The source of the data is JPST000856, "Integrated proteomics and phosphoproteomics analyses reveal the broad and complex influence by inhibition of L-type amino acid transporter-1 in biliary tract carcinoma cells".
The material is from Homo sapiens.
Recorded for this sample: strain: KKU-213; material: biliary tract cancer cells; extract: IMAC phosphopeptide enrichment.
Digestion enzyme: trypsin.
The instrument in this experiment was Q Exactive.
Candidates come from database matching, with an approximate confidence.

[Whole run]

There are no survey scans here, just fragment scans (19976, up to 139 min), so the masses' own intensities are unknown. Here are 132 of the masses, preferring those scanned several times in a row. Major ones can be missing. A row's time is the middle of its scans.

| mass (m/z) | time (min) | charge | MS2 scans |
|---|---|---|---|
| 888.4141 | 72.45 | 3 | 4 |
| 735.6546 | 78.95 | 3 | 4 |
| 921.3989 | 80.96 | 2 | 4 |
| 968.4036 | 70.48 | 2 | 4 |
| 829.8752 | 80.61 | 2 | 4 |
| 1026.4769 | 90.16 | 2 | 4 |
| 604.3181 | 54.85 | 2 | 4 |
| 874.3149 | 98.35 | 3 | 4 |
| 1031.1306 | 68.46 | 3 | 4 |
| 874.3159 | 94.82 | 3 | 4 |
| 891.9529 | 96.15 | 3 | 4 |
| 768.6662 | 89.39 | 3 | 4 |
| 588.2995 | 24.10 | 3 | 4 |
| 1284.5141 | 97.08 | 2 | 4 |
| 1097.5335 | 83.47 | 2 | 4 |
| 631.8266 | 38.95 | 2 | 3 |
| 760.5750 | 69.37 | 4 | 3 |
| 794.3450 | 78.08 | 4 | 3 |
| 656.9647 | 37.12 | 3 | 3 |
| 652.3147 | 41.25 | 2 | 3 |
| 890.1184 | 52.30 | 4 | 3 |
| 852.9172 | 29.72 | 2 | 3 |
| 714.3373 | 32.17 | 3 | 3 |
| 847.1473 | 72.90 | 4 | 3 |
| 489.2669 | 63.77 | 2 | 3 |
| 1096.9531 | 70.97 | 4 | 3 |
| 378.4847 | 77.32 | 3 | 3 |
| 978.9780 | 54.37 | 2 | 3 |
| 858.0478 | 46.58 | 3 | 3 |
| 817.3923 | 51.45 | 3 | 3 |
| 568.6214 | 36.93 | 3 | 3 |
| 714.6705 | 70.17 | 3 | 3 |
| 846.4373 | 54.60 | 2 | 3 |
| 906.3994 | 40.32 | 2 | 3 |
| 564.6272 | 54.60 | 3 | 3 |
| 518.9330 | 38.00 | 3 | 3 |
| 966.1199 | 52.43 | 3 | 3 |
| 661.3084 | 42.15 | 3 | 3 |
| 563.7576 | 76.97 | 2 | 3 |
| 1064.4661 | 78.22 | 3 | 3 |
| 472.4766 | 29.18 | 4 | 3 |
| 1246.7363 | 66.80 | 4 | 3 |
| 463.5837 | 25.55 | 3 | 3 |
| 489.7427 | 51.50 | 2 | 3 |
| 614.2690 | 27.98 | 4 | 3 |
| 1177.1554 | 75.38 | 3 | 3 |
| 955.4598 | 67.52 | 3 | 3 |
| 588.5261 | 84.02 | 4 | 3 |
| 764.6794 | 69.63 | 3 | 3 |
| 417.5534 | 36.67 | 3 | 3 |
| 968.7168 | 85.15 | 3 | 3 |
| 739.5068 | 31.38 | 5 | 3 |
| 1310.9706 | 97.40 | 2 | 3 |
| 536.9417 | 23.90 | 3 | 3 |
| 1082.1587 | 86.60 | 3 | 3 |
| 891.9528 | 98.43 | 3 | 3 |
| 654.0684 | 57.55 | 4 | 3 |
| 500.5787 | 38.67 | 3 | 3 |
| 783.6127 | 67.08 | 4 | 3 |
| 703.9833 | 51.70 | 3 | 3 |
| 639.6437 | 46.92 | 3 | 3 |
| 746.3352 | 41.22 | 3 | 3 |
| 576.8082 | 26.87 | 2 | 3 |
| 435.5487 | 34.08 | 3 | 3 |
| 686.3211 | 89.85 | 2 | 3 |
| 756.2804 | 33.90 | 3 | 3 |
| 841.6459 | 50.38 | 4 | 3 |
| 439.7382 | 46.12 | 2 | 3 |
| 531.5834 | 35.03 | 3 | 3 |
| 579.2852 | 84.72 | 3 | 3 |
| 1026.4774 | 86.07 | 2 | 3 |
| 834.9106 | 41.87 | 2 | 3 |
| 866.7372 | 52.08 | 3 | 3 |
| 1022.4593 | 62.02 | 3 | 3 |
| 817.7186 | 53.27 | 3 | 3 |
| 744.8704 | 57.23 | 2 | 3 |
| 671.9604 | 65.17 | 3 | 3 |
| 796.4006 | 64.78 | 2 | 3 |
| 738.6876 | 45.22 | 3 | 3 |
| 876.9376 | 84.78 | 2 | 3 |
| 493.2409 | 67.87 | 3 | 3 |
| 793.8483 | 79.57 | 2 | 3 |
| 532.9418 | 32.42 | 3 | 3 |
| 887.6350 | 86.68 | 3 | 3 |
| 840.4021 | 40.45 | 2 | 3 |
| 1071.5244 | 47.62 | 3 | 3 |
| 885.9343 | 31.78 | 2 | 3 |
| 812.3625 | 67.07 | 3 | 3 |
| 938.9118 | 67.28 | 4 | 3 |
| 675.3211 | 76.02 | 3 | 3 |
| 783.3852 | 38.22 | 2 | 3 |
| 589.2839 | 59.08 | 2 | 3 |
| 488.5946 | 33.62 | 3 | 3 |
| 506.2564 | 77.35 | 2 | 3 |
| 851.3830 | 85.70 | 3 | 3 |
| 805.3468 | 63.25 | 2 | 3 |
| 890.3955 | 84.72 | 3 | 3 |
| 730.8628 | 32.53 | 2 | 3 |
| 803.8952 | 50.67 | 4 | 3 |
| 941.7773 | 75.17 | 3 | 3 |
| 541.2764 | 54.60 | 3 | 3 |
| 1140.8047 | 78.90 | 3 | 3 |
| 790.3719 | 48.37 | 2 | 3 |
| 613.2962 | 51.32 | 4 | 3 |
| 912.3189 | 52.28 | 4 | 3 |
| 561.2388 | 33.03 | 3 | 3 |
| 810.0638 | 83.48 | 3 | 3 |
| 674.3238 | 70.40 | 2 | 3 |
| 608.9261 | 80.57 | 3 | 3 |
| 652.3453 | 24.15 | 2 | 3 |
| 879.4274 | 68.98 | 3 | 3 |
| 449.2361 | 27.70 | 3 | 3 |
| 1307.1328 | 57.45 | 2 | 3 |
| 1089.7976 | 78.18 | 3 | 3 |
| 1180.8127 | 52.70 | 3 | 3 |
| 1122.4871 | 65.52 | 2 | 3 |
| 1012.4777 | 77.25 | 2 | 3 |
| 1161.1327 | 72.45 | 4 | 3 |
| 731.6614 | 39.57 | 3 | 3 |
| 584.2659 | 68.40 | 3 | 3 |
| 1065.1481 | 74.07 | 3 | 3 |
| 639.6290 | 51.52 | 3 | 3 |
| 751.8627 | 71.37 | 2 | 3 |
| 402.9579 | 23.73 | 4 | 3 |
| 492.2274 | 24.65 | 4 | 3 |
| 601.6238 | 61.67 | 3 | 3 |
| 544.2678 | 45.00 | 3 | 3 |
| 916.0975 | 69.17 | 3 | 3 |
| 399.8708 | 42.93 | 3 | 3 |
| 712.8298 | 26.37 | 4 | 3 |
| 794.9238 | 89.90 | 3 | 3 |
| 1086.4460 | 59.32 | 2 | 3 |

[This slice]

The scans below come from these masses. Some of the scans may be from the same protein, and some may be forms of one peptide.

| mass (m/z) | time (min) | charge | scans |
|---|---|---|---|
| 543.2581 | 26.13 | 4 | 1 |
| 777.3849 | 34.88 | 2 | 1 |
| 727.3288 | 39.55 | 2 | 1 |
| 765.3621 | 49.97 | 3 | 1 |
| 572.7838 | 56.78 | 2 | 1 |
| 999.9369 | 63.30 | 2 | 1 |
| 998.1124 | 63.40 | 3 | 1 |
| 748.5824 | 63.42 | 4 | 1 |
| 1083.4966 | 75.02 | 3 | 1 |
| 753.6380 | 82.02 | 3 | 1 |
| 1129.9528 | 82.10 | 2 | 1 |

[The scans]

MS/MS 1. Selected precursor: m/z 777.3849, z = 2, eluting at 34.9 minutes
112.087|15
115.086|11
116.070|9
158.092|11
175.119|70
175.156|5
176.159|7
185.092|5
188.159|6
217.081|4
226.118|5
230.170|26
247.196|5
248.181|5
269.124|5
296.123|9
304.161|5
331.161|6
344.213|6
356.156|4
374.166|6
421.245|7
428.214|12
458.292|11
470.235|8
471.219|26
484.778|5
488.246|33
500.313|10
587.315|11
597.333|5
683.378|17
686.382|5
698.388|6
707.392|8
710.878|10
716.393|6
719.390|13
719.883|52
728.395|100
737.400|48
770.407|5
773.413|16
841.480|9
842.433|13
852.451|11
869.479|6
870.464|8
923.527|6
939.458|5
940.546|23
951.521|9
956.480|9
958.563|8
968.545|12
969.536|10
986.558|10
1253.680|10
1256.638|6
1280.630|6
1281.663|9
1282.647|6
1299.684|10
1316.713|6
Interpreted peaks: 175.12 -> y1 +R; 304.16 -> y2 +E; 488.25 -> y4 +PS; 587.32 -> y5 +V; 686.38 -> y6 +V; 773.41 -> y7 +S; 344.21 -> b1 +(tmt)-N; 500.31 -> b2 +R; 158.09 -> y1-NH3; 374.17 -> y3-NH3; 470.24 -> y4-H2O; 471.22 -> y4-NH3; 842.43 -> y8-H3PO4; 956.48 -> y9-H3PO4; 597.33 -> b3-NH3; 683.38 -> b4-H3PO4; 770.41 -> b5-H3PO4; 869.48 -> b6-H3PO4; 968.55 -> b7-H3PO4; 484.78 -> b7-H3PO4²⁺; 1281.66 -> b10-H3PO4; 728.40 -> parent-H3PO4²⁺; 185.09 -> int. PS; 217.08 -> int. SE; 112.09 -> Imm-R-NH3; 230.17 -> whole tag
Sequence: (tmt)-NRNS(ph)SVVPSER
ID confidence: very high, 98%

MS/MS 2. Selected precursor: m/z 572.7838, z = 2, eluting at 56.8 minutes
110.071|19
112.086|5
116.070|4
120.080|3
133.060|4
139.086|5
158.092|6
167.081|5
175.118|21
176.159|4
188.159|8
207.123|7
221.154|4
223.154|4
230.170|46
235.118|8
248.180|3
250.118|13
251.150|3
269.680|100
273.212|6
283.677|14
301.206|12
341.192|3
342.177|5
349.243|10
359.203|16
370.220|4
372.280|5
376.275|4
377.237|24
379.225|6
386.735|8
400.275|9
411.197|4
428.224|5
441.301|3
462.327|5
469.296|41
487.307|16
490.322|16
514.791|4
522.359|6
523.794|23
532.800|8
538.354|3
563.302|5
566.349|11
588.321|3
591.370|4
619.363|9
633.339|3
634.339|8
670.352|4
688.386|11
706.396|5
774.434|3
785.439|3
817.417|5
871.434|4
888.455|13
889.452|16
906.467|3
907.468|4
Interpreted peaks: 175.12 -> y1 +R; 359.20 -> y3 +PS; 377.24 -> b1 +(tmt)-F; 490.32 -> b2 +L; 619.36 -> b3 +E; 158.09 -> y1-NH3; 341.19 -> y3-H2O; 342.18 -> y3-NH3; 428.22 -> y4-H3PO4; 670.35 -> y6-H3PO4; 688.39 -> b4-H3PO4; 785.44 -> b5-H3PO4; 349.24 -> a1; 462.33 -> a2; 591.37 -> a3; 523.79 -> parent-H3PO4²⁺; 112.09 -> Imm-R-NH3; 120.08 -> Imm-F; 230.17 -> whole tag
Sequence: (tmt)-FLES(ph)PSR
ID confidence: very high, 99%

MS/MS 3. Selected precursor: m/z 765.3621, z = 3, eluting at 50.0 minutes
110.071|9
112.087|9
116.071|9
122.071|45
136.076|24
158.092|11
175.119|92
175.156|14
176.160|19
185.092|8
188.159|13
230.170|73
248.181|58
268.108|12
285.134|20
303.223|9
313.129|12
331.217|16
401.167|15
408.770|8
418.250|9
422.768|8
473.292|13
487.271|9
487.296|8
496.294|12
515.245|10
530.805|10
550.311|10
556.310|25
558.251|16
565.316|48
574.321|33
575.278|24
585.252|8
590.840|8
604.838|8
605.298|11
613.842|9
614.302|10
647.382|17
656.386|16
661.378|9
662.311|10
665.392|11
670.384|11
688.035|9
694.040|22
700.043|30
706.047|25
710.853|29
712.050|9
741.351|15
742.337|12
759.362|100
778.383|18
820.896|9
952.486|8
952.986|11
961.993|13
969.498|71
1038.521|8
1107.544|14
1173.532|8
Interpreted peaks: 175.12 -> y1 +R; 575.28 -> y5; 662.31 -> y6 +S; 759.36 -> y7 +P; 969.50 -> y9 +PI; 331.22 -> b1 +(tmt)-T; 418.25 -> b2 +S; 585.25 -> b3 +S(ph); 158.09 -> y1-NH3; 558.25 -> y5-NH3; 741.35 -> y7-H2O; 742.34 -> y7-NH3; 1038.52 -> y10-H3PO4; 487.27 -> b3-H3PO4; 422.77 -> b4-H3PO4²⁺; 530.81 -> b6-H3PO4²⁺; 614.30 -> b7-H3PO4²⁺; 303.22 -> a1; 401.17 -> int. PTSD; 112.09 -> Imm-R-NH3; 230.17 -> whole tag
Sequence: (tmt)-TSS(ph)K(tmt)ESS(ph)PIPSPTSDR
ID confidence: high, 85%
Alternative assignments: (tmt)-TSSK(tmt)ES(ph)S(ph)PIPSPTSDR - very low, 5%; (tmt)-TS(ph)SK(tmt)ESS(ph)PIPSPTSDR - very low, 5%
The site of the modification is ambiguous.

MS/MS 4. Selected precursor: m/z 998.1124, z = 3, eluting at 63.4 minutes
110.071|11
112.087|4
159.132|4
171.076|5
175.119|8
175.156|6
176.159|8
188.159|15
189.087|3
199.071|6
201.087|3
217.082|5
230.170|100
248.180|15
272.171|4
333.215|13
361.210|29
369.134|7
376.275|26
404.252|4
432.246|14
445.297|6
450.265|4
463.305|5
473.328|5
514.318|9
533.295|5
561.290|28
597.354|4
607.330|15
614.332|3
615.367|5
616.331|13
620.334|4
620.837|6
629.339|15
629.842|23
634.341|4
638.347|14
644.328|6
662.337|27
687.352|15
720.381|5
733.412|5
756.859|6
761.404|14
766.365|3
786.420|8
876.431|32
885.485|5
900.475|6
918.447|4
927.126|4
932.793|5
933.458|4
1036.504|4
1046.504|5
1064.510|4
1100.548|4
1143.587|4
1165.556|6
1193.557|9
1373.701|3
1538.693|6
Interpreted peaks: 376.28 -> y1 +K(tmt); 463.31 -> y2 +S; 361.21 -> b1 +(tmt)-M; 432.25 -> b2 +A; 561.29 -> b3 +E; 662.34 -> b4 +T; 761.40 -> b5 +V; 876.43 -> b6 +D; 1064.51 -> b8 +TS; 1193.56 -> b9 +E; 1538.69 -> b12 +MVN(deam); 445.30 -> y2-H2O; 644.33 -> b4-H2O; 1046.50 -> b8-H2O; 333.22 -> a1; 404.25 -> a2; 533.30 -> a3; 634.34 -> a4; 733.41 -> a5; 1165.56 -> a9; 112.09 -> Imm-R-NH3; 230.17 -> whole tag
Sequence: (tmt)-MAETVDTSEMVN(deam)GAT(ph)EQRT(ph)SSK(tmt) isolated at M+1
ID confidence: very low, 30%
Alternative assignments: (tmt)-MAETVDTSEMVNGATEQRT(ph)S(ph)SK(tmt) isolated at M+2 - very low, 20%; (tmt)-MAETVDTSEMVNGAT(ph)EQRTS(ph)SK(tmt) isolated at M+2 - very low, 15%; (tmt)-MAETVDTSEMVNGATEQRTS(ph)S(ph)K(tmt) isolated at M+2 - very low, 5%

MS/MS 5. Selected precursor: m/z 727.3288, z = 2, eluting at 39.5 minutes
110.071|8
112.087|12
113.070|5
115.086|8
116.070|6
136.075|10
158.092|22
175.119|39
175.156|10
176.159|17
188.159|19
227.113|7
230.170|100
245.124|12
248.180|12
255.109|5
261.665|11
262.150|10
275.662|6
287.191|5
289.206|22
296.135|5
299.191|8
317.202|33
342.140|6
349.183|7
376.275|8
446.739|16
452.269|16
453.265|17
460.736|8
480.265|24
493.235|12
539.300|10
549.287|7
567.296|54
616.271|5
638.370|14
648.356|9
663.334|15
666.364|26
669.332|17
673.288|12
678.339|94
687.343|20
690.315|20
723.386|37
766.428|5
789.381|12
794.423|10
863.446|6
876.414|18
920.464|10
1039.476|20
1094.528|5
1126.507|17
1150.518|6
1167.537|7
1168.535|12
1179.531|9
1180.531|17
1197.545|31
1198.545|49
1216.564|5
Interpreted peaks: 175.12 -> y1 +R; 262.15 -> y2 +S; 349.18 -> y3 +S; 493.24 -> y5 +GS; 317.20 -> b1 +(tmt)-S; 480.27 -> b2 +Y; 567.30 -> b3 +S; 666.36 -> b4 +V; 723.39 -> b5 +G; 794.42 -> b6 +A; 158.09 -> y1-NH3; 245.12 -> y2-NH3; 690.32 -> y8-H3PO4; 789.38 -> y9-H3PO4; 876.41 -> y10-H3PO4; 1039.48 -> y11-H3PO4; 549.29 -> b3-H2O; 648.36 -> b4-H2O; 863.45 -> b7-H3PO4; 920.46 -> b8-H3PO4; 1094.53 -> b10-H3PO4; 289.21 -> a1; 452.27 -> a2; 539.30 -> a3; 638.37 -> a4; 766.43 -> a6; 678.34 -> parent-H3PO4²⁺; 112.09 -> Imm-R-NH3; 136.08 -> Imm-Y; 230.17 -> whole tag
Sequence: (tmt)-SYSVGAS(ph)GSSSR
ID confidence: very high, 99%

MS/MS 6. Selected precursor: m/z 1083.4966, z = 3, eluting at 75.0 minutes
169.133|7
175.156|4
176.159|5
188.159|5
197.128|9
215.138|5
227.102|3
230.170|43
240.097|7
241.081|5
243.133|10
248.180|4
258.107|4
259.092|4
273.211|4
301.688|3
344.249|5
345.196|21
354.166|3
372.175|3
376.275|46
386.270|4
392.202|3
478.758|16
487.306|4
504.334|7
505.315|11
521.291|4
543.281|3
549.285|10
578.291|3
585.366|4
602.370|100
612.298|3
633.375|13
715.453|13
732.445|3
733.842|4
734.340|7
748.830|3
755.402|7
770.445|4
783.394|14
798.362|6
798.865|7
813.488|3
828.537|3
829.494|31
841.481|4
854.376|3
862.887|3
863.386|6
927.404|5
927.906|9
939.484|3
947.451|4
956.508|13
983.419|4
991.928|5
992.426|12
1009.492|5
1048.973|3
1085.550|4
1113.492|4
Interpreted peaks: 376.28 -> y1 +K(tmt); 505.32 -> y2 +E; 602.37 -> y3 +P; 301.69 -> y3²⁺; 715.45 -> y4 +I; 828.54 -> y5 +L; 386.27 -> b1 +(tmt)-R; 585.37 -> b3 +AQ; 770.45 -> b5 +GQ; 841.48 -> b6 +A; 956.51 -> b7 +D; 478.76 -> b7²⁺; 1085.55 -> b8 +E; 543.28 -> b8²⁺; 487.31 -> y2-H2O; 939.48 -> b7-NH3; 813.49 -> a6; 215.14 -> int. EI-CO; 227.10 -> int. PE; 241.08 -> int. EE-H2O; 243.13 -> int. EI; 259.09 -> int. EE; 354.17 -> int. EEI-H2O; 372.18 -> int. EEI; 230.17 -> whole tag
Sequence: (tmt)-RAQGQADES(ph)S(ph)ENEEEEIELIPEK(tmt)
ID confidence: very high, 99%

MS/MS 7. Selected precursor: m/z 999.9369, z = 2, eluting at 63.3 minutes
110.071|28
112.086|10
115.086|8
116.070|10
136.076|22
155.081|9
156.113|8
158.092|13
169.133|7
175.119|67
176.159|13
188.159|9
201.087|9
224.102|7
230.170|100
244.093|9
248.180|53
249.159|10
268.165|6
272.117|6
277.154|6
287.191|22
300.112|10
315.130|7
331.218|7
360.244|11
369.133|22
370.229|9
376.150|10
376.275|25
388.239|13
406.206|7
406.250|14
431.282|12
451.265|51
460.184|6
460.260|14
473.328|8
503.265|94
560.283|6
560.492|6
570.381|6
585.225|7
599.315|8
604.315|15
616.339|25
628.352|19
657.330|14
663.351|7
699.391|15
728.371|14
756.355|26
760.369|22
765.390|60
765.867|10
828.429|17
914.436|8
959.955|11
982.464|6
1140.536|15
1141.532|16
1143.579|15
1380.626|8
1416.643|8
Interpreted peaks: 175.12 -> y1 +R; 287.19 -> b1 +(tmt)-G; 388.24 -> b2 +T; 503.27 -> b3 +D; 158.09 -> y1-NH3; 370.23 -> b2-H2O; 360.24 -> a2; 112.09 -> Imm-R-NH3; 136.08 -> Imm-Y; 230.17 -> whole tag
Sequence: (tmt)-GTDIMY(ph)TGTLDC(cam)WR isolated at M+1
ID confidence: very low, 35%
Alternative assignments: (tmt)-GTDIMYT(ph)GTLDC(cam)WR isolated at M+1 - very low, 20%; (tmt)-GTDIMYTGT(ph)LDC(cam)WR isolated at M+1 - very low, 5%
The site of the modification is ambiguous.

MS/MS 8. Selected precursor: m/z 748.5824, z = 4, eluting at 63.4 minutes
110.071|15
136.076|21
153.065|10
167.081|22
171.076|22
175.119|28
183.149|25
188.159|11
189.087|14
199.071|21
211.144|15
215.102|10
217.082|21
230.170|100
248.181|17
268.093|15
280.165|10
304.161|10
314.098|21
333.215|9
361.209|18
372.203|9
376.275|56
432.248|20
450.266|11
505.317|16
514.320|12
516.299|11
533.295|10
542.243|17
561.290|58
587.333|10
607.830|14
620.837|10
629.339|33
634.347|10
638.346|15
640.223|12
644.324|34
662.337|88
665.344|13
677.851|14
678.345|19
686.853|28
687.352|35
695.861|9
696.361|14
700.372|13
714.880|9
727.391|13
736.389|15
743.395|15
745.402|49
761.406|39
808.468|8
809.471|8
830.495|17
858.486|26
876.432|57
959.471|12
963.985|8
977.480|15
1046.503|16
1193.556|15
Interpreted peaks: 376.28 -> y1 +K(tmt); 361.21 -> b1 +(tmt)-M; 432.25 -> b2 +A; 561.29 -> b3 +E; 662.34 -> b4 +T; 761.41 -> b5 +V; 876.43 -> b6 +D; 977.48 -> b7 +T; 1193.56 -> b9 +SE; 644.32 -> b4-H2O; 743.40 -> b5-H2O; 959.47 -> b7-H2O; 1046.50 -> b8-H2O; 333.22 -> a1; 533.30 -> a3; 634.35 -> a4; 230.17 -> whole tag
Sequence: (tmt)-MAETVDTSEMVNGAT(ph)EQRTSS(ph)K(tmt) isolated at M+1
ID confidence: very low, 15%
Alternative assignments: (tmt)-MAETVDTSEMVN(deam)GAT(ph)EQRT(ph)SSK(tmt) - very low, 15%; (tmt)-MAETVDTSEMVNGATEQRT(ph)SS(ph)K(tmt) isolated at M+1 - very low, 15%; (tmt)-MAETVDTSEMVNGATEQRTS(ph)S(ph)K(tmt) isolated at M+1 - very low, 15%

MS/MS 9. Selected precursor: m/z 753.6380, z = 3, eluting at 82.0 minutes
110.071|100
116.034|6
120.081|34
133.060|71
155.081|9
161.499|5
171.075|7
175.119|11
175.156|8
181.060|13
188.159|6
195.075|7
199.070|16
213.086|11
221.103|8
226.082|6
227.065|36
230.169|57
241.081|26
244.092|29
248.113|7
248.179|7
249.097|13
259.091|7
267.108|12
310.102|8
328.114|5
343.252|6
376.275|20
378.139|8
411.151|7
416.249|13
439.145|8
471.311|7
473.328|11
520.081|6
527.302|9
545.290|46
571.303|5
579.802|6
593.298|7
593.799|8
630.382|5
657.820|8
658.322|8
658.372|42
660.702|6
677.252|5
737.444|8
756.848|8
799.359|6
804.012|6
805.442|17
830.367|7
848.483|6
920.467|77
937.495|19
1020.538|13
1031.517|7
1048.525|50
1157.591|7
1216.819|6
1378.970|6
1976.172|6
Interpreted peaks: 133.06 -> y1 +N; 416.25 -> b1 +(tmt)-W; 545.29 -> b2 +E; 658.37 -> b3 +L; 805.44 -> b4 +F; 920.47 -> b5 +D; 1048.53 -> b6 +Q; 593.30 -> b7²⁺ +H; 657.82 -> b8²⁺ +E; 116.03 -> y1-NH3; 244.09 -> y2-H2O; 756.85 -> b10-H3PO4²⁺; 630.38 -> a3; 1020.54 -> a6; 241.08 -> int. EE-H2O; 249.10 -> int. HE-H2O; 259.09 -> int. EE; 267.11 -> int. HE; 110.07 -> Imm-H; 120.08 -> Imm-F; 230.17 -> whole tag; 593.80 -> b7²⁺ 13C; 658.32 -> b8²⁺ 13C
Sequence: (tmt)-WELFDQHEES(ph)EEEEN
ID confidence: very high, 99%

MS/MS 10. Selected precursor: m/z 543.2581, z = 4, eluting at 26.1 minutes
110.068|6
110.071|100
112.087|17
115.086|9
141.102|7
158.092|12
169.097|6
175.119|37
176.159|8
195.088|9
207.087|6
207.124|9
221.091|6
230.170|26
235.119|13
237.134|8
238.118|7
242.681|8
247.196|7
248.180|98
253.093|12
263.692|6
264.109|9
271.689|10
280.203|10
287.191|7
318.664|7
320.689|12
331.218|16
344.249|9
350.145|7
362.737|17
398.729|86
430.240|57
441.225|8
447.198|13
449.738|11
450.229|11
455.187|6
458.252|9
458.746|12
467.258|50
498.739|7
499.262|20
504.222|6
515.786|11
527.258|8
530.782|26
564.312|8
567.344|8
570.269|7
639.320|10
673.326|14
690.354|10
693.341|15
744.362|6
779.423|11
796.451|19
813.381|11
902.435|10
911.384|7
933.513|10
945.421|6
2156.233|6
Interpreted peaks: 175.12 -> y1 +R; 430.24 -> y4 +PAS; 331.22 -> b1 +(tmt)-T; 796.45 -> b5; 398.73 -> b5²⁺; 933.51 -> b6 +H; 467.26 -> b6²⁺; 515.79 -> b7²⁺ +P; 564.31 -> b8²⁺ +P; 690.35 -> b10²⁺ +HD; 158.09 -> y1-NH3; 499.26 -> y5-H3PO4; 318.66 -> y6-H3PO4²⁺; 693.34 -> y7-H3PO4; 945.42 -> y9-H3PO4; 570.27 -> y11-H3PO4²⁺; 567.34 -> b3-NH3; 779.42 -> b5-NH3; 458.25 -> b6-H2O²⁺; 458.75 -> b6-NH3²⁺; 141.10 -> int. PA-CO; 169.10 -> int. PA; 195.09 -> int. GH; 207.12 -> int. HP-CO; 235.12 -> int. HP; 253.09 -> int. DH; 350.15 -> int. PDH; 447.20 -> int. PDHP; 504.22 -> int. PPHDG; 110.07 -> Imm-H; 112.09 -> Imm-R-NH3; 230.17 -> whole tag
Sequence: (tmt)-TPRPDHPPHDGHS(ph)PASR
ID confidence: very high, 99%

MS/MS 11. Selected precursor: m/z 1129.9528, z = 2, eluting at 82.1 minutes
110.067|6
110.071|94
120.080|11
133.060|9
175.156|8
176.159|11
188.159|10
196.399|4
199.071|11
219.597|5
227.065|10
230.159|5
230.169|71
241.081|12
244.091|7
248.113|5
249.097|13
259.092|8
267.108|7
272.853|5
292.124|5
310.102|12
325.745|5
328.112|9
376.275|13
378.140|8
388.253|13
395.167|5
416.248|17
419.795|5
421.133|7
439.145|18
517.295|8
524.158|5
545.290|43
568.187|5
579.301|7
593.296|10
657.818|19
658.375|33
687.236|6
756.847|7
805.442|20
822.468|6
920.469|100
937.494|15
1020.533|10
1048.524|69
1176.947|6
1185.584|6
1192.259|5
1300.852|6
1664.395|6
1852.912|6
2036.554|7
The same neutral mass as scan 9, in a different charge state and at about the same time. Recurring here: that scan's b2, b3, b4, b5, b6, b7²⁺, b8²⁺ and y1.
Interpreted peaks: 133.06 -> y1 +N; 416.25 -> b1 +(tmt)-W; 545.29 -> b2 +E; 658.38 -> b3 +L; 805.44 -> b4 +F; 920.47 -> b5 +D; 1048.52 -> b6 +Q; 1185.58 -> b7 +H; 593.30 -> b7²⁺; 657.82 -> b8²⁺ +E; 244.09 -> y2-H2O; 756.85 -> b10-H3PO4²⁺; 388.25 -> a1; 517.30 -> a2; 1020.53 -> a6; 241.08 -> int. EE-H2O; 249.10 -> int. HE-H2O; 259.09 -> int. EE; 267.11 -> int. HE; 395.17 -> int. QHE; 110.07 -> Imm-H; 120.08 -> Imm-F; 230.17 -> whole tag
Sequence: (tmt)-WELFDQHEES(ph)EEEEN
ID confidence: very high, 99%

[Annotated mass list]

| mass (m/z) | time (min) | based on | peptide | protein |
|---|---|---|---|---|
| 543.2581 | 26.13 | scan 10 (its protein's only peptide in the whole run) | (tmt)-TPRPDHPPHDGHS(ph)PASR | WDR33 (rests on one peptide) |
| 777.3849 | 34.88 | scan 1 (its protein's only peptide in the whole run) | (tmt)-NRNS(ph)SVVPSER | PTPRG (rests on one peptide) |
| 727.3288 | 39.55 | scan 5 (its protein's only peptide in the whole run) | (tmt)-SYSVGAS(ph)GSSSR | CPSF7 (rests on one peptide) |
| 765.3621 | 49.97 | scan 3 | (tmt)-TSS(ph)K(tmt)ESS(ph)PIPSPTSDR (site uncertain) | SPTBN1 |
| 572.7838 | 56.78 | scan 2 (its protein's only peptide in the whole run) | (tmt)-FLES(ph)PSR | YEATS2 (rests on one peptide) |
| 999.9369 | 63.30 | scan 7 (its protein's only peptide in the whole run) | (tmt)-GTDIMY(ph)TGTLDC(cam)WR isolated at M+1 (only a guess) | SLC25A5, if the peptide is right (rests on one peptide) |
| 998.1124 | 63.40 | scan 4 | (tmt)-MAETVDTSEMVN(deam)GAT(ph)EQRT(ph)SSK(tmt) isolated at M+1 (only a guess) | SPTBN1, if the peptide is right |
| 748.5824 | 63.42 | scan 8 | (tmt)-MAETVDTSEMVNGAT(ph)EQRTSS(ph)K(tmt) isolated at M+1 (only a guess) | SPTBN1, if the peptide is right |
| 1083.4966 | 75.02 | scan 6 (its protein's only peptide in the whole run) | (tmt)-RAQGQADES(ph)S(ph)ENEEEEIELIPEK(tmt) | JRKL (rests on one peptide) |
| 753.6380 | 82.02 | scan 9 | (tmt)-WELFDQHEES(ph)EEEEN | U2SURP |
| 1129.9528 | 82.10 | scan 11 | (tmt)-WELFDQHEES(ph)EEEEN | U2SURP |